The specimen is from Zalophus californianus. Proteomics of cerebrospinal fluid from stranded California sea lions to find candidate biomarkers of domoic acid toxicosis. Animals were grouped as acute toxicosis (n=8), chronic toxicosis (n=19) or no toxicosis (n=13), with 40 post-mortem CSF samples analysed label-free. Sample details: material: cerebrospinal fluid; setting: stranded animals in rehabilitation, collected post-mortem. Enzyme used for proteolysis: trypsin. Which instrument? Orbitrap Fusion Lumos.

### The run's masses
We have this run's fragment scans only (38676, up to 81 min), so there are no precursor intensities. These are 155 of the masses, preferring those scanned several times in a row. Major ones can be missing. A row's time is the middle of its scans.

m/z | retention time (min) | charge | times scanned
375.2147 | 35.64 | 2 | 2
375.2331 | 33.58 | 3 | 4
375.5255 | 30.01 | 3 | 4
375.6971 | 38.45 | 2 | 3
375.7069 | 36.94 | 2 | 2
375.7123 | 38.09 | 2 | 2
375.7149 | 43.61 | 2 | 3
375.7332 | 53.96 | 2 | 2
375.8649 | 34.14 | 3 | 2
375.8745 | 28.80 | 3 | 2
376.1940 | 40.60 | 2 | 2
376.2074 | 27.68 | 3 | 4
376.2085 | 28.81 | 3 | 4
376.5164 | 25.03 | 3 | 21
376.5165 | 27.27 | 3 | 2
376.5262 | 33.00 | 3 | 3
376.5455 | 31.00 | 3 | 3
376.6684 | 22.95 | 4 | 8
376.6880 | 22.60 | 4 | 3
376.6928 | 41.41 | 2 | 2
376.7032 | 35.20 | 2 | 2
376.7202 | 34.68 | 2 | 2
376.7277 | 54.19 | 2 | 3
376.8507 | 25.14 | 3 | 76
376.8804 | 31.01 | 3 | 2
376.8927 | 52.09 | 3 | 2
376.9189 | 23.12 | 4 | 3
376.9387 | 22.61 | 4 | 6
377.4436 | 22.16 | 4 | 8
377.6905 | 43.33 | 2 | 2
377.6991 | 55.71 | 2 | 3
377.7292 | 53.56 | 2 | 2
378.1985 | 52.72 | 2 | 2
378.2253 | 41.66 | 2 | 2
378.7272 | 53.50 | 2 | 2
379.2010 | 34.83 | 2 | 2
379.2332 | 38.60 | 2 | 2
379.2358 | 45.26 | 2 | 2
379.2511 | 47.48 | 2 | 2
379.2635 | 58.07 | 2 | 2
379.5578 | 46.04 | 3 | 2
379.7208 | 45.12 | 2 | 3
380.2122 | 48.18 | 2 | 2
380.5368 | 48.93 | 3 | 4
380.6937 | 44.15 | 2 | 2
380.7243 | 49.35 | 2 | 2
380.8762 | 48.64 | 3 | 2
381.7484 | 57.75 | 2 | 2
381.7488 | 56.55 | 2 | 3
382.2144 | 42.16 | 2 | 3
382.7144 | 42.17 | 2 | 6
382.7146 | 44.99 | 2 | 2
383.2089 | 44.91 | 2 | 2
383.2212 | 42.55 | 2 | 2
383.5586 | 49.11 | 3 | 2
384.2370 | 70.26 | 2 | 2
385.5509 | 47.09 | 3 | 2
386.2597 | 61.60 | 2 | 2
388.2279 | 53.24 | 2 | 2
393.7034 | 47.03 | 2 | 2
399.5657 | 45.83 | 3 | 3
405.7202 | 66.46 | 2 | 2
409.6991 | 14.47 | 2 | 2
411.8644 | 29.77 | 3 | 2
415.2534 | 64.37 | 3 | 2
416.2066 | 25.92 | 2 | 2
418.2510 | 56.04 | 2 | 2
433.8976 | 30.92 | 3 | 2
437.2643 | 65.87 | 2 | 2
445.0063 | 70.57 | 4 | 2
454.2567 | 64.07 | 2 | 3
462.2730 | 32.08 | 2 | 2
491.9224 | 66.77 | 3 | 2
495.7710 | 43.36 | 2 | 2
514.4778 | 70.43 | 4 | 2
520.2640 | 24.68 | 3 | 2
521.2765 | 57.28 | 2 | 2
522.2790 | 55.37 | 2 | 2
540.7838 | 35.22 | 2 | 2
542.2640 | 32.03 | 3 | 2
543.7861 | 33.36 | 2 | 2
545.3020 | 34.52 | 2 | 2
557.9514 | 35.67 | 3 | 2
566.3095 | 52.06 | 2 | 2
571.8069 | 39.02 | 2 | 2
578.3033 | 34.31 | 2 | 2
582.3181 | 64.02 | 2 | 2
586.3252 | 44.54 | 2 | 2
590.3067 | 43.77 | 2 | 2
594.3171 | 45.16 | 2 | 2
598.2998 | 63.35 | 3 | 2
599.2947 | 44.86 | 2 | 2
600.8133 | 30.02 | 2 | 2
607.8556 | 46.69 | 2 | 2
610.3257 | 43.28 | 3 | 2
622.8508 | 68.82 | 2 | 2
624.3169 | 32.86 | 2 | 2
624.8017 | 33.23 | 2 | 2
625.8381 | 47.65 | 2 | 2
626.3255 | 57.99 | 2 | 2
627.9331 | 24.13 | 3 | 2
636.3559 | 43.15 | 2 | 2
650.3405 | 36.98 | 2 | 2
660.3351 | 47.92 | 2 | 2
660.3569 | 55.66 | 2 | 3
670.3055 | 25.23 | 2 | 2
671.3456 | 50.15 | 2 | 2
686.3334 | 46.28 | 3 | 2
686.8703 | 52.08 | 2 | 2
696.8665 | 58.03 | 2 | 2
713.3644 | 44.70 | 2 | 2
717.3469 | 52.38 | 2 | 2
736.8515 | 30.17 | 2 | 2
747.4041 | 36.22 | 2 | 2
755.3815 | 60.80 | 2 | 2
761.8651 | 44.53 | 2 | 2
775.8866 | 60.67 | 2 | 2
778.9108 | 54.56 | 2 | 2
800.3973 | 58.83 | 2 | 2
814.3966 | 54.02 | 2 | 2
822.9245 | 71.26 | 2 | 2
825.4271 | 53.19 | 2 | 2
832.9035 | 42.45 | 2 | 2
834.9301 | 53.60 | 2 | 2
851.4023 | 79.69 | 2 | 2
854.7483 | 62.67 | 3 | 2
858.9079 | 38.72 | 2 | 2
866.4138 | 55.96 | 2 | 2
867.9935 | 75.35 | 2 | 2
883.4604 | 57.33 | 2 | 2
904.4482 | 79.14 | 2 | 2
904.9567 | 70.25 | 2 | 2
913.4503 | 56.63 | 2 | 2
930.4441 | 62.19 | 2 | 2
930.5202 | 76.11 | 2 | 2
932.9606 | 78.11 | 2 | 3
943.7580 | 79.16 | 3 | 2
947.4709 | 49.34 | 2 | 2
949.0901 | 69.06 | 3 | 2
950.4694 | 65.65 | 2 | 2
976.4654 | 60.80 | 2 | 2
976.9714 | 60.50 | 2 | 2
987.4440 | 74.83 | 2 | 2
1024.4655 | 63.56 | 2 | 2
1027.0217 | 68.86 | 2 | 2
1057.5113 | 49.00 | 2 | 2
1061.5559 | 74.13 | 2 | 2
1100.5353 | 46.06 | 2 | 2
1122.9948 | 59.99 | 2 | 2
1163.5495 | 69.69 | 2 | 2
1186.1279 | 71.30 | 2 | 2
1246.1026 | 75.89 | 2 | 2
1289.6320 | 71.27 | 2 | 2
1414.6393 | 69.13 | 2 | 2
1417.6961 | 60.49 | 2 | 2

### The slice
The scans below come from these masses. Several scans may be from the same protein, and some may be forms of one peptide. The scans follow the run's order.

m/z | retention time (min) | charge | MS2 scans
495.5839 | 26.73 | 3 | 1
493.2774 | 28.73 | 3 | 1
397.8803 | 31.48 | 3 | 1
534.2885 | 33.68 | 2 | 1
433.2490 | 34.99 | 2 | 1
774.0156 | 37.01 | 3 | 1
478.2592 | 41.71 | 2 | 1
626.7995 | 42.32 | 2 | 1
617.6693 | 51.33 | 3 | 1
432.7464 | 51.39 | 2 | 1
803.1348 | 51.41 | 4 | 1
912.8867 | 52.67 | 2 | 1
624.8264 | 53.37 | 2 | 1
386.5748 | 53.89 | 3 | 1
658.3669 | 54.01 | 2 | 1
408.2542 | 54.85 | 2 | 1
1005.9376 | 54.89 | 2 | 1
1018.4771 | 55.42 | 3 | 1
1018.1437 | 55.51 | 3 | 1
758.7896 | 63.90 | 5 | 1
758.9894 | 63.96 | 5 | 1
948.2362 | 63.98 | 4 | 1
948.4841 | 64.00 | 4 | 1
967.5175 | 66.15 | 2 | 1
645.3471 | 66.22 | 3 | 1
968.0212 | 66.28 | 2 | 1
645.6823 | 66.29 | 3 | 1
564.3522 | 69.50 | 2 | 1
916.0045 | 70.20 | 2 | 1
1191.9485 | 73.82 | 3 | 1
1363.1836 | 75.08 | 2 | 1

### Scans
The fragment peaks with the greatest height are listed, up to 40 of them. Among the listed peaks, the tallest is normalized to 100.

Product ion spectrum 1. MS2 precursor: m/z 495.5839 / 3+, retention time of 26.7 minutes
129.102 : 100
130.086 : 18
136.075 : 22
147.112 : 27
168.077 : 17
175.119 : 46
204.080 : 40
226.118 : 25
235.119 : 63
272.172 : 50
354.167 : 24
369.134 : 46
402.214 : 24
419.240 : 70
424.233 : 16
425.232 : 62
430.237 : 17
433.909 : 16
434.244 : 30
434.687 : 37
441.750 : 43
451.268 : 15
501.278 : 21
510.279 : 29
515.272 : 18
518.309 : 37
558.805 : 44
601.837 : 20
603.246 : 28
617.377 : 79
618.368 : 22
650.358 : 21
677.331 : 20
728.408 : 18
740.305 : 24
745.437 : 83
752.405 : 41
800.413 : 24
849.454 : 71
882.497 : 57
Ion assignments:
745.437,y6+
617.377,y5+
419.240,y3+
235.119,int HP
882.497,y7+
369.134,b3+
175.119,y1+
558.805,y9++
441.750,y7++
204.080,a2+
434.687,b7++
518.309,y4+
510.279,y8++
603.246,b5+
402.214,y3-NH3+
740.305,b6+
501.278,y4-NH3+
728.408,y6-NH3+
Leading candidate: C[+57.0215]AHPHHQVVPFR - 0.99
Protein: Amyloid beta precursor like protein 1 (APLP1, A0A6J2EXH3)

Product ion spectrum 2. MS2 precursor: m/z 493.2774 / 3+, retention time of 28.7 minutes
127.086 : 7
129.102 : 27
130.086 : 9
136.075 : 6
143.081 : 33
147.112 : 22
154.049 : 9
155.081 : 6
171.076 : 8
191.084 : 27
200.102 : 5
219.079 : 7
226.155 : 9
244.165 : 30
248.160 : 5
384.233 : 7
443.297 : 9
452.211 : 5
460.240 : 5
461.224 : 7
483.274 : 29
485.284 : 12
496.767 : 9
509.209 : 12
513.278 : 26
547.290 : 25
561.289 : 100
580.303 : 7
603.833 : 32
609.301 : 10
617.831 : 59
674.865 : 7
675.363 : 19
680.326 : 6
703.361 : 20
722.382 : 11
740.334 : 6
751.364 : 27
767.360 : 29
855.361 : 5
Ion assignments:
561.289,b9++
617.831,b10++
244.165,y2+
483.274,y8++
129.102,y1-H2O+
513.278,b4+
147.112,y1+
485.284,a4+
722.382,int PRPEEL
609.301,int PRPEE
226.155,y2-H2O+
130.086,y1-NH3+
496.767,b8++
384.233,b3+
Leading candidate: LNREPRPEELPK - 0.99
Protein: Monocyte differentiation antigen CD14 (CD14, A0A6J2DZM4)

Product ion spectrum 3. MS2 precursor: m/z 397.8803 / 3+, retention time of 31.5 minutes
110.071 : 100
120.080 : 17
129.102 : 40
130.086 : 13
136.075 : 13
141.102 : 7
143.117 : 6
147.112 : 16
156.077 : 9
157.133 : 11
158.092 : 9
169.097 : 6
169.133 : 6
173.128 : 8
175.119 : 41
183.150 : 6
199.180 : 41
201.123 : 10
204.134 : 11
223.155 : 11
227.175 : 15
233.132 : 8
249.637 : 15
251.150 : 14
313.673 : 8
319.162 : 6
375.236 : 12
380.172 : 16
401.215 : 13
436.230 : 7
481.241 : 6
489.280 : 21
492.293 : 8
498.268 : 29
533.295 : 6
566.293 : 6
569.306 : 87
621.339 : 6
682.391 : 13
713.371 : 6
Ion assignments:
110.071,H immonium
175.119,y1+
489.280,y4+
251.150,b2+
375.236,y3+
223.155,a2+
158.092,y1-NH3+
313.673,y5++
713.371,y6+
566.293,b5+
Leading candidate: HLDLSHNSLR - 0.99
Protein: Monocyte differentiation antigen CD14 (CD14, A0A6J2DZM4)

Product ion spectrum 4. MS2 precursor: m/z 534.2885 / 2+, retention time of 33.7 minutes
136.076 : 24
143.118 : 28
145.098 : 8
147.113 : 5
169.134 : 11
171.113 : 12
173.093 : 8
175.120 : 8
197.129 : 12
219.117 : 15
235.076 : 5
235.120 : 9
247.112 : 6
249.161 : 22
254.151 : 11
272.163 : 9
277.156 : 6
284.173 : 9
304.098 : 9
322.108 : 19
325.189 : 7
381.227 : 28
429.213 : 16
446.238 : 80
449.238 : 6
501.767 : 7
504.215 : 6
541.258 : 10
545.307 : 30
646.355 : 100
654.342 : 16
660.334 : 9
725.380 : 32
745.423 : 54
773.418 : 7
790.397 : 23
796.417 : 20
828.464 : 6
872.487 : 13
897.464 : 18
Ion assignments:
725.380,y6+
381.227,y3+
143.118,a2+
796.417,y7+
897.464,y8+
654.342,y5+
171.113,b2+
254.151,b3-H2O+
541.258,y4+
284.173,y2+
272.163,b3+
325.189,b4-H2O+
449.238,y8++
147.113,y1+
Leading candidate: GLTAALC[+57.0215]PHK - 0.99
Protein: Monocyte differentiation antigen CD14 (CD14, A0A6J2DZM4)

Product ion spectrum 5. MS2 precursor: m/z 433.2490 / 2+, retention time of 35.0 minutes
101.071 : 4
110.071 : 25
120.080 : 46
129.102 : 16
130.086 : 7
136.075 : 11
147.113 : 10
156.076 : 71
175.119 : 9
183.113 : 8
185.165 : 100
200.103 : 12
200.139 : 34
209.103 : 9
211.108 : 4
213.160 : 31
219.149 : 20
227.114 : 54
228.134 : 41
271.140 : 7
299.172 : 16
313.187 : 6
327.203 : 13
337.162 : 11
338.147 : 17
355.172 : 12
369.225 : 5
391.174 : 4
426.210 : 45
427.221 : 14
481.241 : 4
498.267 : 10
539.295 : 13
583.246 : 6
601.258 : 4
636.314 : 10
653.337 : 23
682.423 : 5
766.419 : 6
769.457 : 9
Ion assignments:
185.165,a2+
156.076,y1+
227.114,y2+
426.210,y4+
228.134,int LN
200.139,int LN-CO
213.160,b2+
110.071,H immonium
653.337,y6+
338.147,y3-NH3+
299.172,int NIA
327.203,b3+
539.295,y5+
355.172,y3+
200.103,int AQ
337.162,y3-H2O+
636.314,y6-NH3+
209.103,y2-H2O+
271.140,int AQA
313.187,int IAQ
766.419,y7+
101.071,Q immonium
Leading candidate: VLNIAQAH - 0.99
Protein: Monocyte differentiation antigen CD14 (CD14, A0A6J2DZM4)

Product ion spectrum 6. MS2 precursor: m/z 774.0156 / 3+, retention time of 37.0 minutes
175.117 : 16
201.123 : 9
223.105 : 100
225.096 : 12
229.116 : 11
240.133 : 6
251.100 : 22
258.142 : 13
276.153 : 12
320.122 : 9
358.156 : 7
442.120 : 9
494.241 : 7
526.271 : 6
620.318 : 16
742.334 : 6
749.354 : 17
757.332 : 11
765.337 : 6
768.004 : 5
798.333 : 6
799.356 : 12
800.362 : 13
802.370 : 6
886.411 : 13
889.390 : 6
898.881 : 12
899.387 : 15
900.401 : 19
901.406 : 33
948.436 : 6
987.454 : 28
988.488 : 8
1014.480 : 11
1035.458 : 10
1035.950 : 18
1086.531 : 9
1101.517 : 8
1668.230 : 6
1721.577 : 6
Ion assignments: none
Leading candidate: unknown

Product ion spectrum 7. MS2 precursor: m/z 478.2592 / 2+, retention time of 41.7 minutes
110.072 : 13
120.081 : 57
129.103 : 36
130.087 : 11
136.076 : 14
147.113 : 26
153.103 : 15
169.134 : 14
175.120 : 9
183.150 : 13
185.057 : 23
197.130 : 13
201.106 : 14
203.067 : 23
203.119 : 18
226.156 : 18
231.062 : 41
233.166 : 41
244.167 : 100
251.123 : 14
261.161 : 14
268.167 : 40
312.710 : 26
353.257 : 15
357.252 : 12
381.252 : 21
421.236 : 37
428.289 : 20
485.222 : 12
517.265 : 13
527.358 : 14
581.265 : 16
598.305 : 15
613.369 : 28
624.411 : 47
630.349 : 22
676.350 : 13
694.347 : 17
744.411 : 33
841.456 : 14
Ion assignments:
244.167,y2+
624.411,y6+
231.062,b2+
268.167,int PVA
129.103,y1-H2O+
147.113,y1+
312.710,y6++
203.067,a2+
381.252,int PVAL
428.289,y4+
226.156,y2-H2O+
694.347,b7-H2O+
581.265,b6-H2O+
527.358,y5+
357.252,y3+
130.087,y1-NH3+
Leading candidate: DDTPVALPK - 0.99
Protein: Amyloid beta precursor like protein 1 (APLP1, A0A6J2EXH3)

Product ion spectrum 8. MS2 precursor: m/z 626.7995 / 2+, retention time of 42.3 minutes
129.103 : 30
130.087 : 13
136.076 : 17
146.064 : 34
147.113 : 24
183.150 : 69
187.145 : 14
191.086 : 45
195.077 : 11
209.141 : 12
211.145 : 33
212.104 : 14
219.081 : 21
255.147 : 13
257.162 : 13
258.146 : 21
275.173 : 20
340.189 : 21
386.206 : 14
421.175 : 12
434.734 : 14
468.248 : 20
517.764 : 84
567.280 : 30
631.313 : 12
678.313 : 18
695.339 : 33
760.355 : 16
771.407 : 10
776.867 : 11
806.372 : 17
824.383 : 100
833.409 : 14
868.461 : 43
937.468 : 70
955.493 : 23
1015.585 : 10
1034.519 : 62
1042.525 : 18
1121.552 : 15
Ion assignments:
824.383,y6+
517.764,y8++
937.468,y7+
183.150,int PL-CO
1034.519,y8+
191.086,a2+
211.145,int PL
695.339,y5+
567.280,y4+
129.103,y1-H2O+
147.113,y1+
258.146,y2-NH3+
219.081,b2+
340.189,int PLE
468.248,int PLEQ
275.173,y2+
678.313,y5-NH3+
806.372,y6-H2O+
136.076,Y immonium
760.355,int PLEQYE
1121.552,y9+
386.206,y3-H2O+
130.087,y1-NH3+
257.162,y2-H2O+
631.313,int PLEQY
421.175,int EQY
Leading candidate: MSPLEQYEQK - 0.99
Protein: Amyloid beta precursor like protein 1 (APLP1, A0A6J2EXH3)
Another precursor seems to contribute: NPSSPYNLAYK (2+, m/z 627.31): b2+ 212.104, y6+ 771.407, y7+ 868.461, y8+ 955.493, y9+ 1042.525

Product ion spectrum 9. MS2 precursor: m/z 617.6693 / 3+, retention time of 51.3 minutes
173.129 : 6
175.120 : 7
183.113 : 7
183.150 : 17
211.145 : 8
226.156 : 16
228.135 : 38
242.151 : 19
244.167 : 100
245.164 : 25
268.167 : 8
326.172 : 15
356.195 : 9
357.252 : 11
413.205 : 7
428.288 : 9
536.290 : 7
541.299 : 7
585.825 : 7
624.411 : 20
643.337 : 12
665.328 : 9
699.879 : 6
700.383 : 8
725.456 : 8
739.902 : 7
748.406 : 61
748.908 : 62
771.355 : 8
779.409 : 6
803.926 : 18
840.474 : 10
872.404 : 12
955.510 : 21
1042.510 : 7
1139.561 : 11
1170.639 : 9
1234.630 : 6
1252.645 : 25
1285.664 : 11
Against scan 7, the neutral mass is about 895.48 Da heavier. Shared peaks include that scan's y2+, y3+, y4+ and y6+.
Ion assignments:
244.167,y2+
748.908,y14++ M+1
748.406,y14++
228.135,b3+
955.510,y9+
624.411,y6+
242.151,int LQ
803.926,y15-NH3++
183.150,int PL-CO
226.156,y2-H2O+
326.172,int PLD
643.337,y12++
357.252,y3+
1285.664,y12+
428.288,y4+
1170.639,y11+
356.195,b4+
268.167,int PVA
725.456,y7+
211.145,int PL
700.383,y13++ M+1
585.825,y11++
413.205,int PLDS
541.299,int PLDSK
699.879,y13++
Leading candidate: GGLQPLDSKDDTPVALPK - 0.99
Protein: Amyloid beta precursor like protein 1 (APLP1, A0A6J2EXH3)

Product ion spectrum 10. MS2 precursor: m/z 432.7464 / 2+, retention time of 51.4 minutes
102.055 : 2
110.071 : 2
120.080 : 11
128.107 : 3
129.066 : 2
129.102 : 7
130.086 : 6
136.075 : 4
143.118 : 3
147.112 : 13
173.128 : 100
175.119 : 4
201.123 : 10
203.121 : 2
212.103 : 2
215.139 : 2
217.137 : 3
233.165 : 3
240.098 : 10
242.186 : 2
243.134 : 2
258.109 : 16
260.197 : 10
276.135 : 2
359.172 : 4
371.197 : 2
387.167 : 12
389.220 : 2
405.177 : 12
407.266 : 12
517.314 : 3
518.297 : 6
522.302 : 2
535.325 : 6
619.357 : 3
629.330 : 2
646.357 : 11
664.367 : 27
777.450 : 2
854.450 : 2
Ion assignments:
173.128,a2+
664.367,y5+
258.109,int EQ
147.112,y1+
387.167,int EQF-H2O
405.177,int EQF
407.266,y3+
646.357,y5-H2O+
120.080,F immonium
260.197,y2+
201.123,b2+
240.098,int EQ-H2O
129.102,y1-H2O+
130.086,y1-NH3+
535.325,y4+
518.297,y4-NH3+
517.314,y4-H2O+
215.139,int LE-CO
777.450,y6+
102.055,E immonium
276.135,int QF
243.134,int LE
389.220,int QFL
242.186,y2-H2O+
Leading candidate: SLEQFLK - 0.99
Protein: Monocyte differentiation antigen CD14 (CD14, A0A6J2DZM4)

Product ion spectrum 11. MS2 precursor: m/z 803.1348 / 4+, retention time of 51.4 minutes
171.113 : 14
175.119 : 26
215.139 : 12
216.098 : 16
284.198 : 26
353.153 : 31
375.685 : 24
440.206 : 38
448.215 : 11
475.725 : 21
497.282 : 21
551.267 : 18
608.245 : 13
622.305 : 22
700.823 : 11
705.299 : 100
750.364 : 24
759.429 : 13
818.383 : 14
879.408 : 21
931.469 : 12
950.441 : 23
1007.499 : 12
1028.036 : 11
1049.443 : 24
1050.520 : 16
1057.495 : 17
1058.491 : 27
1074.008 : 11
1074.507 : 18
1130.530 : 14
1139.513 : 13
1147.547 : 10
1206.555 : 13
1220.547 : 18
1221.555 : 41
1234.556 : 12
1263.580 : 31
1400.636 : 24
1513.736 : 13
Ion assignments:
705.299,y6+
1221.555,y23-NH3++
440.206,b7++
353.153,y6++
1263.580,y12+
175.119,y1+
284.198,int GLI
1400.636,y13+
375.685,b6++
750.364,b6+
950.441,b8+
622.305,b5+
879.408,b7+
475.725,b8++
1074.507,b20++ M+1
551.267,b4+
216.098,y4-NH3++
818.383,y7+
1130.530,b21-H2O++
171.113,int GL
608.245,y5+
1206.555,y11+
1513.736,y14+
931.469,y8+
448.215,y4+
700.823,y13++
1074.008,b20++
Leading candidate: RHQEAQEAC[+57.0215]SSQGLILHGSGMLLPC[+57.0215]GTDR at M+1 - 0.98
Protein: Amyloid beta precursor like protein 1 (APLP1, A0A6J2EXH3)

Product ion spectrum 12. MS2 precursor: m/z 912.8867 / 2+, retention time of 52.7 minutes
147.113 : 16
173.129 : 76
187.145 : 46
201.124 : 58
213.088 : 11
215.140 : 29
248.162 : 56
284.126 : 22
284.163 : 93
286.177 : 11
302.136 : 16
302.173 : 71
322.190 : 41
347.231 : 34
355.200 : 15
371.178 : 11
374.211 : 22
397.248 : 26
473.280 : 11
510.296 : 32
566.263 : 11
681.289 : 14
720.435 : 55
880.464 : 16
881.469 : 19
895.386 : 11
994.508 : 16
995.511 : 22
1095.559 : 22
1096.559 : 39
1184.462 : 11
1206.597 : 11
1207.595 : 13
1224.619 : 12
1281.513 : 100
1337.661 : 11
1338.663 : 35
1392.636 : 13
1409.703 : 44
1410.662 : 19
Ion assignments:
1281.513,y10+
322.190,y2+
284.126,b3-H2O+
302.136,b3+
681.289,y5+
213.088,b2-H2O+
895.386,y7+
1184.462,y9+
566.263,y4+
Leading candidate: ETALEPC[+57.0215]EVDDEDFR - 0.99
Protein: Monocyte differentiation antigen CD14 (CD14, A0A6J2DZM4)

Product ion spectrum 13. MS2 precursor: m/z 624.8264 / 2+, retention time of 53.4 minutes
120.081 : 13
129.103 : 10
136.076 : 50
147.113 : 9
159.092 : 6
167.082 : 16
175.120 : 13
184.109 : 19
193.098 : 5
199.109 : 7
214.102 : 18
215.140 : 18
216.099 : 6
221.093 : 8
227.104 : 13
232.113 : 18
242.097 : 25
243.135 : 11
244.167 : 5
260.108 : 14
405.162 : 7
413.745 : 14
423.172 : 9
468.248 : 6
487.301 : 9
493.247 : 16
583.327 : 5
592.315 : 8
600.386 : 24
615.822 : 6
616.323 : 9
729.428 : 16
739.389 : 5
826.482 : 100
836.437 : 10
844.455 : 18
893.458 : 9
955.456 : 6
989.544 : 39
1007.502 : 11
Ion assignments:
826.482,y7+
136.076,Y immonium
989.544,y8+
242.097,b2-H2O+
600.386,y5+
215.140,int EL-CO
232.113,a2+
729.428,y6+
413.745,y7++
260.108,b2+
175.120,y1+
227.104,int PE
243.135,int EL
423.172,b3+
616.323,prec-H2O++ M+1
487.301,y4+
199.109,int PE-CO
405.162,b3-H2O+
468.248,int PELQ
615.822,prec-H2O++
Leading candidate: QMYPELQIAR - 0.99
Protein: Amyloid beta precursor like protein 1 (APLP1, A0A6J2EXH3)

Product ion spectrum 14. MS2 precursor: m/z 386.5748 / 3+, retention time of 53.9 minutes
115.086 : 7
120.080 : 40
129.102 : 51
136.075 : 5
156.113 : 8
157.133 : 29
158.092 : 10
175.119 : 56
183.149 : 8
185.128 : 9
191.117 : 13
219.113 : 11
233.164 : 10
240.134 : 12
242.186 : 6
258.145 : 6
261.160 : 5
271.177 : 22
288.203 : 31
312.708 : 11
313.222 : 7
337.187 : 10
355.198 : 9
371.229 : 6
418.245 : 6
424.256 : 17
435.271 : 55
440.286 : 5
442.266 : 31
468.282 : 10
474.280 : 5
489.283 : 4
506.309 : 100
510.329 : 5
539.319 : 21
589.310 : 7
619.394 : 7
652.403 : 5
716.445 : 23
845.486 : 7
Ion assignments:
506.309,y4+
175.119,y1+
435.271,y3+
120.080,F immonium
288.203,y2+
442.266,b4+
157.133,a2+
716.445,y6+
271.177,y2-NH3+
539.319,b5+
424.256,b4-H2O+
191.117,int AF-CO
240.134,int KE-H2O
219.113,int AF
337.187,int KEP-H2O
158.092,y1-NH3+
468.282,int LKEP
185.128,b2+
355.198,int KEP
313.222,b3+
845.486,y7+
619.394,y5+
418.245,y3-NH3+
258.145,int KE
242.186,int LK
371.229,int LKE
261.160,b5-H2O++
652.403,b6+
489.283,y4-NH3+
Leading candidate: ALKEPLAFLR - 0.99
Protein: Synaptoporin isoform X1 (SYNPR, A0A6J2CGN5)

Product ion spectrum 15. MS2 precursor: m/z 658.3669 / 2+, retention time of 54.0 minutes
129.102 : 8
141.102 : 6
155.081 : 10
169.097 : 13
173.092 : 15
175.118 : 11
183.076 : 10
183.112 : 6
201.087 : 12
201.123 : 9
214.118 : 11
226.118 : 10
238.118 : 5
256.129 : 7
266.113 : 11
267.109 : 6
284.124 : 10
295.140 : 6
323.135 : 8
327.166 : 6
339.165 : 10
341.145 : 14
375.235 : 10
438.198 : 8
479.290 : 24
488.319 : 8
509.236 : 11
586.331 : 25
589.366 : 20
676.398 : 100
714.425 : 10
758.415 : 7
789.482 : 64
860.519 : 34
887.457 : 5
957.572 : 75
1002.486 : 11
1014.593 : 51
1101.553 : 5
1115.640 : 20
Ion assignments:
676.398,y6+
957.572,y9+
789.482,y7+
1014.593,y10+
860.519,y8+
479.290,y9++
589.366,y5+
1115.640,y11+
173.092,a2+
341.145,b4-H2O+
169.097,int PA
201.087,b2+
175.118,y1+
509.236,b6-H2O+
155.081,int GP
183.076,b2-H2O+
375.235,y3+
284.124,b3-H2O+
226.118,int GPA
201.123,int LS
488.319,y4+
438.198,b5-H2O+
256.129,int TGP
183.112,int LS-H2O
141.102,int PA-CO
327.166,int ATGP
238.118,int TGP-H2O
Leading candidate: EATGPALSTLSLR - 0.99
Protein: Monocyte differentiation antigen CD14 (CD14, A0A6J2DZM4)

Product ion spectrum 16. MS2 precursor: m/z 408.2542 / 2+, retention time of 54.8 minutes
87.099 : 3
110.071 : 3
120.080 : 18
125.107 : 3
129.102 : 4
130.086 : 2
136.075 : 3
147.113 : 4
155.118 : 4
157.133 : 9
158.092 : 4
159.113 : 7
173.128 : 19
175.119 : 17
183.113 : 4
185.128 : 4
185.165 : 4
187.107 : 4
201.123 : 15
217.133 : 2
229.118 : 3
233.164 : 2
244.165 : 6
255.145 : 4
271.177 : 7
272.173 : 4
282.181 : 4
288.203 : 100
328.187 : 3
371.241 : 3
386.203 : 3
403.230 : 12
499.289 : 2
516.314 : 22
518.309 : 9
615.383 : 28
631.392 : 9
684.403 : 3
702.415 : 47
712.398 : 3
Ion assignments:
288.203,y2+
702.415,y6+
615.383,y5+
516.314,y4+
173.128,a2+
175.119,y1+
201.123,b2+
403.230,y3+
271.177,y2-NH3+
159.113,int SV-CO
282.181,b3-H2O+
187.107,int SV
158.092,y1-NH3+
183.113,b2-H2O+
684.403,y6-H2O+
386.203,y3-NH3+
229.118,int LD
328.187,int VLD
499.289,y4-NH3+
Leading candidate: LSVLDLR - 0.99
Protein: Monocyte differentiation antigen CD14 (CD14, A0A6J2DZM4)

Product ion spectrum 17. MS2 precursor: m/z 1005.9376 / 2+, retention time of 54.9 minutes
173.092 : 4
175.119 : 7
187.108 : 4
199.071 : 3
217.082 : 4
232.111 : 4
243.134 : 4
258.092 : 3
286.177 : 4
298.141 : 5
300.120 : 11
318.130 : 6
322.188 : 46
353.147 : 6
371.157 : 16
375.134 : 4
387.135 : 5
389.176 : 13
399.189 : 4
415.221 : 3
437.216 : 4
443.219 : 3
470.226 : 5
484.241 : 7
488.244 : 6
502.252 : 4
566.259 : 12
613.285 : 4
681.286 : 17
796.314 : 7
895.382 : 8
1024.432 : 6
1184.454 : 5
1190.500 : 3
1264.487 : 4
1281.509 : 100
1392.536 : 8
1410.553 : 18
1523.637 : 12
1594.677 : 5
Compared with scan 12, this peptide measures about 186.10 Da heavier. The peaks in common include that scan's y2+, y4+, y5+, y7+, y9+ and y10+.
Ion assignments:
1281.509,y10+
322.188,y2+
1410.553,y11+
681.286,y5+
566.259,y4+
1523.637,y12+
300.120,int SET-H2O
1392.536,y11-H2O+
895.382,y7+
796.314,y6+
175.119,y1+
318.130,int SET
1024.432,y8+
1184.454,y9+
298.141,b3-H2O+
470.226,b5-H2O+
1594.677,y13+
387.135,int EPC[+57.0215]
1264.487,y10-NH3+
243.134,int LE
399.189,b4-H2O+
437.216,y3+
217.082,int SE
286.177,int TAL
173.092,int TA
187.108,b2+
258.092,int PC[+57.0215]
199.071,int SE-H2O
415.221,int ETAL
Leading candidate: VSETALEPC[+57.0215]EVDDEDFR - 0.99
Protein: Monocyte differentiation antigen CD14 (CD14, A0A6J2DZM4)

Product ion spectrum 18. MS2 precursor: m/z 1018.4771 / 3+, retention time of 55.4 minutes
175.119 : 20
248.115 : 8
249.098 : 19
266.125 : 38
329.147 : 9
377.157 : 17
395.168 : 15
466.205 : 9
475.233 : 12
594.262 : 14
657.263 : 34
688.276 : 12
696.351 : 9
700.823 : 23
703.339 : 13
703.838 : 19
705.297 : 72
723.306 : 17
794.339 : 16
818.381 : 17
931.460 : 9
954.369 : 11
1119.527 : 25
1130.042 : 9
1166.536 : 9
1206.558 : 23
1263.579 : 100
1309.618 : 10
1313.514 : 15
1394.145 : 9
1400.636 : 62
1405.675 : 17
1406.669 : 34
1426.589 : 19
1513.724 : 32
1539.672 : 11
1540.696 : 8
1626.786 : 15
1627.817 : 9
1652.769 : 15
Ion assignments:
1263.579,y12+
705.297,y6+
1400.636,y13+
266.125,b2+
657.263,b12++
1513.724,y14+
1119.527,y10+
1206.558,y11+
700.823,y13++
175.119,y1+
1426.589,b13+
249.098,b2-NH3+
818.381,y7+
723.306,b6+
377.157,b3-H2O+
794.339,b7+
395.168,b3+
1313.514,b12+
1652.769,b15+
594.262,b5+
688.276,y6-NH3+
1539.672,b14+
954.369,b8+
1394.145,y26++
329.147,int QEA
1130.042,y21++
931.460,y8+
466.205,b4+
248.115,b2-H2O+
Leading candidate: HQEAQEAC[+57.0215]SSQGLILHGSGMLLPC[+57.0215]GTDR at M+1 - 0.99
Protein: Amyloid beta precursor like protein 1 (APLP1, A0A6J2EXH3)

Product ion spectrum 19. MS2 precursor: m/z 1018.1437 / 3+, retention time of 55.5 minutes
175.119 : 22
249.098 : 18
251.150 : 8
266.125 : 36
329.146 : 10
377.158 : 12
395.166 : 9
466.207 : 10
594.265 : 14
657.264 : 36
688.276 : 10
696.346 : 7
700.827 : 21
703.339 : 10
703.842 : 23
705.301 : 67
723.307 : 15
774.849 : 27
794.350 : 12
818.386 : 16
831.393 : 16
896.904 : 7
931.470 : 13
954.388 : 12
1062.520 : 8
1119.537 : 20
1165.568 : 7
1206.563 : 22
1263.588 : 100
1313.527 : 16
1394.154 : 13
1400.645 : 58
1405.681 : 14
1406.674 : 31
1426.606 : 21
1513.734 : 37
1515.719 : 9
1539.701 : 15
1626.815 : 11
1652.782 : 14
Ion assignments:
1263.588,y12+
705.301,y6+
1400.645,y13+
1513.734,y14+
657.264,b12++
266.125,b2+
175.119,y1+
1206.563,y11+
700.827,y13++
1426.606,b13+
1119.537,y10+
249.098,b2-NH3+
818.386,y7+
1313.527,b12+
1539.701,b14+
723.307,b6+
594.265,b5+
1652.782,b15+
1394.154,y26++
931.470,y8+
794.350,b7+
954.388,b8+
377.158,b3-H2O+
1626.815,y15+
329.146,int QEA
466.207,b4+
688.276,y6-NH3+
395.166,b3+
1062.520,y9+
251.150,int LH
1165.568,y22++
Leading candidate: HQEAQEAC[+57.0215]SSQGLILHGSGMLLPC[+57.0215]GTDR - 0.99
Protein: Amyloid beta precursor like protein 1 (APLP1, A0A6J2EXH3)

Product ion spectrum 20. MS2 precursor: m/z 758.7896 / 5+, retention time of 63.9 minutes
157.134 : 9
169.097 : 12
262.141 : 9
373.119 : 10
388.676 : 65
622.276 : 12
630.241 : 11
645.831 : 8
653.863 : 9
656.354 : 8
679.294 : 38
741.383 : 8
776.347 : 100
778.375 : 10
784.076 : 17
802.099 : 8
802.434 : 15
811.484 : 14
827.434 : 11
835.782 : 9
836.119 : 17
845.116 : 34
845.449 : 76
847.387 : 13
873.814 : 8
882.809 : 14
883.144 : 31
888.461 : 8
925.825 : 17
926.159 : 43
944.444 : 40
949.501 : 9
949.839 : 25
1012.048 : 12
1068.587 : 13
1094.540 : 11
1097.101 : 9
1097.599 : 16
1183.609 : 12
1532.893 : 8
Ion assignments:
776.347,y8+
845.449,b22+++ M+1
388.676,y8++
926.159,b24+++ M+1
944.444,y10+
679.294,y7+
845.116,b22+++
883.144,b23+++ M+1
949.839,b25+++ M+1
925.825,b24+++
1097.599,b19++ M+1
802.434,b21+++ M+1
882.809,b23+++
847.387,y9+
1068.587,b18++
1012.048,b17++
622.276,y6+
169.097,int AP
949.501,b25+++
1097.101,b19++
157.134,a2+
653.863,b11++
262.141,y2+
802.099,b21+++
1532.893,b13+
Leading candidate: LAQELRPQIQELLHSEHLGPNELEAPAPGGSSEDK - 0.90
Protein: Amyloid beta precursor like protein 1 (APLP1, A0A6J2EXH3)

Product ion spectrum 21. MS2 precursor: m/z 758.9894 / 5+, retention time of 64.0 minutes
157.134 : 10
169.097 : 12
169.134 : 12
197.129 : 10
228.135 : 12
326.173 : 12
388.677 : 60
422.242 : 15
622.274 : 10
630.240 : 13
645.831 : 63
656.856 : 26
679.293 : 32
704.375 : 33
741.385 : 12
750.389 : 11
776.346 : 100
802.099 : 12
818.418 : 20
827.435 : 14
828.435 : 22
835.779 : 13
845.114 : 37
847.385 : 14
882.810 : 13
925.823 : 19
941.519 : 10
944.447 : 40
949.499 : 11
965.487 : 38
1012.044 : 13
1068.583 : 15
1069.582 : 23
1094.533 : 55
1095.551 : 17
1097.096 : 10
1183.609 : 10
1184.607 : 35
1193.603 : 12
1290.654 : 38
Ion assignments:
776.346,y8+
388.677,y8++
845.114,b22+++
679.293,y7+
925.823,b24+++
1068.583,b18++
847.385,y9+
882.810,b23+++
1012.044,b17++
169.097,int AP
802.099,b21+++
949.499,b25+++
622.274,y6+
157.134,a2+
1097.096,b19++
Leading candidate: LAQELRPQIQELLHSEHLGPNELEAPAPGGSSEDK at M+1 - 0.85; something unlisted - 0.15
Protein: Amyloid beta precursor like protein 1 (APLP1, A0A6J2EXH3)

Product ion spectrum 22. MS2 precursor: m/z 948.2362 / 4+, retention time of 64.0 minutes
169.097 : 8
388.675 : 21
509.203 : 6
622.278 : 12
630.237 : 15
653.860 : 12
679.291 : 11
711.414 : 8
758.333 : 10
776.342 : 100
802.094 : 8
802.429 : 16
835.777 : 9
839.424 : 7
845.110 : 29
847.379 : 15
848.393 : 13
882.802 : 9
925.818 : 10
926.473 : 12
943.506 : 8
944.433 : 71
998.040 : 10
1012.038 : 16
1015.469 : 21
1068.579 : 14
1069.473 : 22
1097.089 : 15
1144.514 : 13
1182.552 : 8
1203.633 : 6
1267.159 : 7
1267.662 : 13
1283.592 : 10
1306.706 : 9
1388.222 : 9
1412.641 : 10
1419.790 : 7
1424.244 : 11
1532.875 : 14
The same neutral mass as scan 20, in a different charge state and at about the same time. The peaks in common include scan 20's b22+++, b23+++, b24+++, y7+, y8+, y8++, y9+ and y10+.
Ion assignments:
776.342,y8+
944.433,y10+
845.110,b22+++
1015.469,y11+
388.675,y8++
802.429,b21+++ M+1
1012.038,b17++
847.379,y9+
1097.089,b19++
1068.579,b18++
1532.875,b13+
1267.662,b22++ M+1
1144.514,y12+
653.860,b11++
679.291,y7+
758.333,y8-H2O+
925.818,b24+++
1306.706,b11+
882.802,b23+++
1388.222,b24++
169.097,int AP
943.506,b16++
802.094,b21+++
711.414,b6+
1267.159,b22++
1419.790,b12+
Leading candidate: LAQELRPQIQELLHSEHLGPNELEAPAPGGSSEDK - 0.99
Protein: Amyloid beta precursor like protein 1 (APLP1, A0A6J2EXH3)

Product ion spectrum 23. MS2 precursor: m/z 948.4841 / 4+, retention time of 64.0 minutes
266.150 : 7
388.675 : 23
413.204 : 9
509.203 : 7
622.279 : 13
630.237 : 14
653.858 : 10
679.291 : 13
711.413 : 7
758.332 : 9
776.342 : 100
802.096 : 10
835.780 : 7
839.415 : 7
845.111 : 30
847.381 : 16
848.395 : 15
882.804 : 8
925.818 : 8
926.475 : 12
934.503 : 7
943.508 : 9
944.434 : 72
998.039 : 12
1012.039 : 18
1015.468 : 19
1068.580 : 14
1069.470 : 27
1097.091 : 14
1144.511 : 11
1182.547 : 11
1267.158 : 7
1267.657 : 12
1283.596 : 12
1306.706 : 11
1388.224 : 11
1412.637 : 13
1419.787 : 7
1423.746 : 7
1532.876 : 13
Ion assignments:
776.342,y8+
944.434,y10+
845.111,b22+++
388.675,y8++
1015.468,y11+
1012.039,b17++
847.381,y9+
1097.091,b19++
1068.580,b18++
1532.876,b13+
679.291,y7+
1267.657,b22++ M+1
1306.706,b11+
1388.224,b24++
1144.511,y12+
653.858,b11++
802.096,b21+++
758.332,y8-H2O+
943.508,b16++
882.804,b23+++
925.818,b24+++
711.413,b6+
1267.158,b22++
1419.787,b12+
1423.746,b25++
934.503,b16-H2O++
266.150,int PAP
Leading candidate: LAQELRPQIQELLHSEHLGPNELEAPAPGGSSEDK at M+1 - 0.99
Protein: Amyloid beta precursor like protein 1 (APLP1, A0A6J2EXH3)

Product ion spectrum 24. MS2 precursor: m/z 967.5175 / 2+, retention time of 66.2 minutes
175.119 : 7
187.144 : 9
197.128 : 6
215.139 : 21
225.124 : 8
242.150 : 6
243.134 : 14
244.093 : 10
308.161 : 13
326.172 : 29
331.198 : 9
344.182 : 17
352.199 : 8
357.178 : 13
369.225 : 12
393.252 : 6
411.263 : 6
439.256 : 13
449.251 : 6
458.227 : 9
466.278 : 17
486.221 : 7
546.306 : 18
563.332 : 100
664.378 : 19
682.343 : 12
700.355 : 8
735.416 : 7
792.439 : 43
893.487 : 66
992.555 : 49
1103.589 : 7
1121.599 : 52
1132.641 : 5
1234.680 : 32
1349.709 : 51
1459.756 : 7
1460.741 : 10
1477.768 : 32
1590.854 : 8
Ion assignments:
563.332,y5+
893.487,y9+
1121.599,y11+
1349.709,y13+
992.555,y10+
792.439,y8+
1234.680,y12+
1477.768,y14+
326.172,b3-H2O+
215.139,a2+
664.378,y6+
546.306,y5-NH3+
344.182,b3+
466.278,y4+
243.134,b2+
357.178,int LQD
439.256,b4-H2O+
369.225,y3+
682.343,b6-H2O+
244.093,int QD
1460.741,y14-NH3+
458.227,int TLQD
700.355,b6+
1590.854,y15+
352.199,y3-NH3+
225.124,b2-H2O+
1459.756,y14-H2O+
1103.589,y11-H2O+
735.416,y7+
175.119,y1+
486.221,int QDLE
242.150,int LQ
449.251,y4-NH3+
Leading candidate: ELTLQDLEVTGATPPPPR - 0.99
Protein: Monocyte differentiation antigen CD14 (CD14, A0A6J2DZM4)

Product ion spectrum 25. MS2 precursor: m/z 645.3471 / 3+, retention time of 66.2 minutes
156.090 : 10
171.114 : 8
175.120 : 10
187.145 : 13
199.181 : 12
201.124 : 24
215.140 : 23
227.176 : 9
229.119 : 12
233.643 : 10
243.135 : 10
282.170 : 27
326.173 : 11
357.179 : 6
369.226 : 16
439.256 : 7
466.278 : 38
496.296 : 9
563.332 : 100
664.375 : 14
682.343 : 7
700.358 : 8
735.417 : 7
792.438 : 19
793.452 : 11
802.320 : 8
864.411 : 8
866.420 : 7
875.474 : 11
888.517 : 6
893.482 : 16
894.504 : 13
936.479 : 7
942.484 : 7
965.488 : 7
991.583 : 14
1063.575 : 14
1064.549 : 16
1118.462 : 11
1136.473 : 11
The same neutral mass as scan 24, in a different charge state and at about the same time. Recurring here: that scan's y1+, y3+, y4+, y5+, y6+, y7+, y8+ and y9+.
Ion assignments:
563.332,y5+
466.278,y4+
282.170,y5++
201.124,int VT
215.140,a2+
792.438,y8+
369.226,y3+
893.482,y9+
664.375,y6+
229.119,int DL
326.173,b3-H2O+
875.474,y9-H2O+
233.643,y4++
175.120,y1+
243.135,b2+
700.358,b6+
942.484,b8+
682.343,b6-H2O+
735.417,y7+
439.256,b4-H2O+
357.179,int LQD
Leading candidate: ELTLQDLEVTGATPPPPR - 0.99
Protein: Monocyte differentiation antigen CD14 (CD14, A0A6J2DZM4)

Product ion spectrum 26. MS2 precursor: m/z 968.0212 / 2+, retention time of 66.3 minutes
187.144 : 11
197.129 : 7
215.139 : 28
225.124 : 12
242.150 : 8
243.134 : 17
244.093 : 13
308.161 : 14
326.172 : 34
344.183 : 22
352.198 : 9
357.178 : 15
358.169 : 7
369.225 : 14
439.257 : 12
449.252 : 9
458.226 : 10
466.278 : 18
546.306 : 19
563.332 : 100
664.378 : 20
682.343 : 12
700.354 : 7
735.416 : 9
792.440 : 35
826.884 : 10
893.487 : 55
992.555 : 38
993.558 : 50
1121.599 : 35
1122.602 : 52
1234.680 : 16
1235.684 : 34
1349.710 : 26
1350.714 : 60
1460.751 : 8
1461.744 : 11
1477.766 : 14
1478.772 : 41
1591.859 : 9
Ion assignments:
563.332,y5+
1350.714,y13+ M+1
893.487,y9+
1122.602,y11+ M+1
993.558,y10+ M+1
1478.772,y14+ M+1
992.555,y10+
1121.599,y11+
792.440,y8+
1235.684,y12+ M+1
326.172,b3-H2O+
215.139,a2+
1349.710,y13+
344.183,b3+
664.378,y6+
546.306,y5-NH3+
466.278,y4+
243.134,b2+
1234.680,y12+
357.178,int LQD
369.225,y3+
1477.766,y14+
244.093,int QD
682.343,b6-H2O+
439.257,b4-H2O+
225.124,b2-H2O+
1461.744,y14-NH3+ M+1
458.226,int TLQD
352.198,y3-NH3+
735.416,y7+
449.252,y4-NH3+
1460.751,y14-NH3+
242.150,int LQ
700.354,b6+
Leading candidate: ELTLQDLEVTGATPPPPR at M+1 - 0.99
Protein: Monocyte differentiation antigen CD14 (CD14, A0A6J2DZM4)

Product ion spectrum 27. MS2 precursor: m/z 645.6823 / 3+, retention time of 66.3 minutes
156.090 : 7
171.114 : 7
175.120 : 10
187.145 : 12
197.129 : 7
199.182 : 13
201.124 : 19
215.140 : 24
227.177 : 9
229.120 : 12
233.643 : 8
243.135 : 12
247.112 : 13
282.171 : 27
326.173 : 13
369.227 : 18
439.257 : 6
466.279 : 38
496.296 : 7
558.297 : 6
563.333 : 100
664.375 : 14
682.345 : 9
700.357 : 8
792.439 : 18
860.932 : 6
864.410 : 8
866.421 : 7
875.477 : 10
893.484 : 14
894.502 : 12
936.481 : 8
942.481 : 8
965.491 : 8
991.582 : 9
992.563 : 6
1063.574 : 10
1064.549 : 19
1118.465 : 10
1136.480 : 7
Ion assignments:
563.333,y5+
466.279,y4+
282.171,y5++
215.140,a2+
201.124,int VT
792.439,y8+
369.227,y3+
893.484,y9+
664.375,y6+
326.173,b3-H2O+
243.135,b2+
229.120,int DL
875.477,y9-H2O+
175.120,y1+
682.345,b6-H2O+
942.481,b8+
233.643,y4++
700.357,b6+
992.563,y10+
439.257,b4-H2O+
Leading candidate: ELTLQDLEVTGATPPPPR at M+1 - 0.99
Protein: Monocyte differentiation antigen CD14 (CD14, A0A6J2DZM4)

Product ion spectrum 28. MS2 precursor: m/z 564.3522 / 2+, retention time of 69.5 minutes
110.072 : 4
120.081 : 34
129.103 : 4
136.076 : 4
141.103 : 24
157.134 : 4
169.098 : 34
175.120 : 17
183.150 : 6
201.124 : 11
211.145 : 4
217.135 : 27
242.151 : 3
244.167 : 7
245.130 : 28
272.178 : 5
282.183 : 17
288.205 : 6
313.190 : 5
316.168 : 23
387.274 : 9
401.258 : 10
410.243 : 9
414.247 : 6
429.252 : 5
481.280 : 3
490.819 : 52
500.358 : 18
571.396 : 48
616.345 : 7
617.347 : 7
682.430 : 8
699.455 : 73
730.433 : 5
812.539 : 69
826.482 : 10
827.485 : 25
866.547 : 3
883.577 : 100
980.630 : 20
Ion assignments:
883.577,y8+
699.455,y6+
812.539,y7+
490.819,y9++
571.396,y5+
169.098,int PA
120.081,F immonium
245.130,b2+
217.135,a2+
141.103,int PA-CO
316.168,b3+
980.630,y9+
500.358,y4+
282.183,int PAL
175.120,y1+
401.258,a4+
410.243,int PALQ
387.274,y3+
682.430,y6-NH3+
288.205,y2+
429.252,b4+
313.190,int ALQ
481.280,int PALQA
866.547,y8-NH3+
242.151,int LQ
Leading candidate: FPALQALVLR - 0.99
Protein: Monocyte differentiation antigen CD14 (CD14, A0A6J2DZM4)

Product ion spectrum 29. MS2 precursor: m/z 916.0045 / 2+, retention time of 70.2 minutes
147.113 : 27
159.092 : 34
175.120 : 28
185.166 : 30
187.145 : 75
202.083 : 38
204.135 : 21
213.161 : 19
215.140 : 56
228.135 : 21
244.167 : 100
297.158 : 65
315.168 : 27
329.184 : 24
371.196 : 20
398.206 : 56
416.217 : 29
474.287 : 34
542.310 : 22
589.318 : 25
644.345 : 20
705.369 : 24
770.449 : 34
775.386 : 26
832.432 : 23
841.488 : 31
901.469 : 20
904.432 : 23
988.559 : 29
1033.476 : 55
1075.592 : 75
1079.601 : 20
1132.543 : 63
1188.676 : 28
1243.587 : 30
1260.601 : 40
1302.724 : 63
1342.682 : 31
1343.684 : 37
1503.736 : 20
Ion assignments:
244.167,y2+
187.145,a2+
1075.592,y10+
297.158,int LNS-H2O
1302.724,y12+
215.140,b2+
398.206,b4-H2O+
202.083,int NS
1343.684,b13-NH3+
770.449,y7+
841.488,y8+
416.217,b4+
988.559,y9+
1188.676,y11+
147.113,y1+
315.168,int LNS
329.184,b3+
228.135,int LN
371.196,int LEQ
Leading candidate: TLNSINLSFAGLEQVPK - 0.99
Protein: Monocyte differentiation antigen CD14 (CD14, A0A6J2DZM4)

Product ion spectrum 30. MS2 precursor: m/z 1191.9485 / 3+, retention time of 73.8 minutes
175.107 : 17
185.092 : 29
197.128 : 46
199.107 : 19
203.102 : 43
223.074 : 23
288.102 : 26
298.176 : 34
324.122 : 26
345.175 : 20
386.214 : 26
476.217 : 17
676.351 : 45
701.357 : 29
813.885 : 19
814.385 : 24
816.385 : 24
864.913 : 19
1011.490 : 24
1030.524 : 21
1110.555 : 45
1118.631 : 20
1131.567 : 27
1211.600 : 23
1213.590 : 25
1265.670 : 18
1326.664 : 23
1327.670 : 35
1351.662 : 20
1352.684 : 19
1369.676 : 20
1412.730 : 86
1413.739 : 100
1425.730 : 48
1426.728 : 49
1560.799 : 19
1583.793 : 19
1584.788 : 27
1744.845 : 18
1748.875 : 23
Ion assignments:
1413.739,y13+ M+1
1412.730,y13+
1110.555,y20++
701.357,y6+
1584.788,b30-H2O++
1131.567,y10+
386.214,y3+
816.385,y7+
1030.524,y9+
1118.631,b11+
1583.793,b15+
Leading candidate: VLNIAQAHSLAFSC[+57.0215]AQLSTFPALTTLDLSDNPR at M+2 - 0.85; something unlisted - 0.15
Protein: Monocyte differentiation antigen CD14 (CD14, A0A6J2DZM4)

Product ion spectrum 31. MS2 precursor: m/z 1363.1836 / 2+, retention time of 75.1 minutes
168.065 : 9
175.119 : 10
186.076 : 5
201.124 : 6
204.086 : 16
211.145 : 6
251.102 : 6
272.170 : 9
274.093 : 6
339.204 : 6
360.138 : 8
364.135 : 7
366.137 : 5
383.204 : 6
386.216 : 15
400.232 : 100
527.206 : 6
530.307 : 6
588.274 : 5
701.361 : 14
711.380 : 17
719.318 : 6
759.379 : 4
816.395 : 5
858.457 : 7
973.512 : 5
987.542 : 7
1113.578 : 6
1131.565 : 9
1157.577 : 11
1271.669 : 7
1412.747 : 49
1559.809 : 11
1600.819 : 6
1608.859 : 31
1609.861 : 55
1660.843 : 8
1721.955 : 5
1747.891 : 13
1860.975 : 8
Ion assignments:
1412.747,y13+
386.216,y3+
701.361,y6+
1747.891,y16+
1559.809,y14+
175.119,y1+
1131.565,y10+
272.170,y2+
1860.975,y17+
1660.843,y15+
719.318,b7-H2O+
201.124,b2+
588.274,y5+
816.395,y7+
Leading candidate: SLAFSC[+57.0215]AQLSTFPALTTLDLSDNPR - 0.99
Protein: Monocyte differentiation antigen CD14 (CD14, A0A6J2DZM4)

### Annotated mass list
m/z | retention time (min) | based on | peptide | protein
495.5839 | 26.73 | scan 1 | C[+57.0215]AHPHHQVVPFR | APLP1
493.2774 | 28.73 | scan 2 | LNREPRPEELPK | CD14
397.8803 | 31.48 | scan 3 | HLDLSHNSLR | CD14
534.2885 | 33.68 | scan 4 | GLTAALC[+57.0215]PHK | CD14
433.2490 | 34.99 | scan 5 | VLNIAQAH | CD14
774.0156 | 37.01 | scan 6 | unassigned | -
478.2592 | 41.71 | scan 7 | DDTPVALPK | APLP1
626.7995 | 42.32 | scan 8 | MSPLEQYEQK | APLP1
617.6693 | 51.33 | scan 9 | GGLQPLDSKDDTPVALPK | APLP1
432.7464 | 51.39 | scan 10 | SLEQFLK | CD14
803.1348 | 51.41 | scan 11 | RHQEAQEAC[+57.0215]SSQGLILHGSGMLLPC[+57.0215]GTDR at M+1 | APLP1
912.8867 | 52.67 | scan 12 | ETALEPC[+57.0215]EVDDEDFR | CD14
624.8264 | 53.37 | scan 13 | QMYPELQIAR | APLP1
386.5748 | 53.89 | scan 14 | ALKEPLAFLR | SYNPR
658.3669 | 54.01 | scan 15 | EATGPALSTLSLR | CD14
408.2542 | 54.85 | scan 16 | LSVLDLR | CD14
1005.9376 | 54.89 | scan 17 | VSETALEPC[+57.0215]EVDDEDFR | CD14
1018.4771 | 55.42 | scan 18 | HQEAQEAC[+57.0215]SSQGLILHGSGMLLPC[+57.0215]GTDR at M+1 | APLP1
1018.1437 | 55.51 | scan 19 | HQEAQEAC[+57.0215]SSQGLILHGSGMLLPC[+57.0215]GTDR | APLP1
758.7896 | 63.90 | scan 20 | LAQELRPQIQELLHSEHLGPNELEAPAPGGSSEDK | APLP1
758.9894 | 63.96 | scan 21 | LAQELRPQIQELLHSEHLGPNELEAPAPGGSSEDK at M+1 | APLP1
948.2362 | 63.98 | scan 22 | LAQELRPQIQELLHSEHLGPNELEAPAPGGSSEDK | APLP1
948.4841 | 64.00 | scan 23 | LAQELRPQIQELLHSEHLGPNELEAPAPGGSSEDK at M+1 | APLP1
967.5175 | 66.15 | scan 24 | ELTLQDLEVTGATPPPPR | CD14
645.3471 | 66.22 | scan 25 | ELTLQDLEVTGATPPPPR | CD14
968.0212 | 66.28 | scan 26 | ELTLQDLEVTGATPPPPR at M+1 | CD14
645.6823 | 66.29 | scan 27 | ELTLQDLEVTGATPPPPR at M+1 | CD14
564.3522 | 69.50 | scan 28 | FPALQALVLR | CD14
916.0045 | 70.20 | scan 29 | TLNSINLSFAGLEQVPK | CD14
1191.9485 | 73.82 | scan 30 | VLNIAQAHSLAFSC[+57.0215]AQLSTFPALTTLDLSDNPR at M+2 | CD14
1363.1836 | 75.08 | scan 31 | SLAFSC[+57.0215]AQLSTFPALTTLDLSDNPR | CD14

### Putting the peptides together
- Scans 1, 7, 8, 9, 11, 13, 18, 19, 20, 21, 22 and 23: 8 peptides of Amyloid beta precursor like protein 1 (APLP1, A0A6J2EXH3). These scans cover residues 97-106, 128-139, 173-201, 475-527 and 542-551 of its 652 residues.
- Scans 2, 3, 4, 5, 10, 12, 15, 16, 17, 24, 25, 26, 27, 28, 29, 30 and 31: 14 peptides of Monocyte differentiation antigen CD14 (CD14, A0A6J2DZM4). These scans cover residues 115-131, 163-169, 216-246, 270-302, 307-326, 349-358, 372-388, 394-400 and 404-415 of its 470 residues.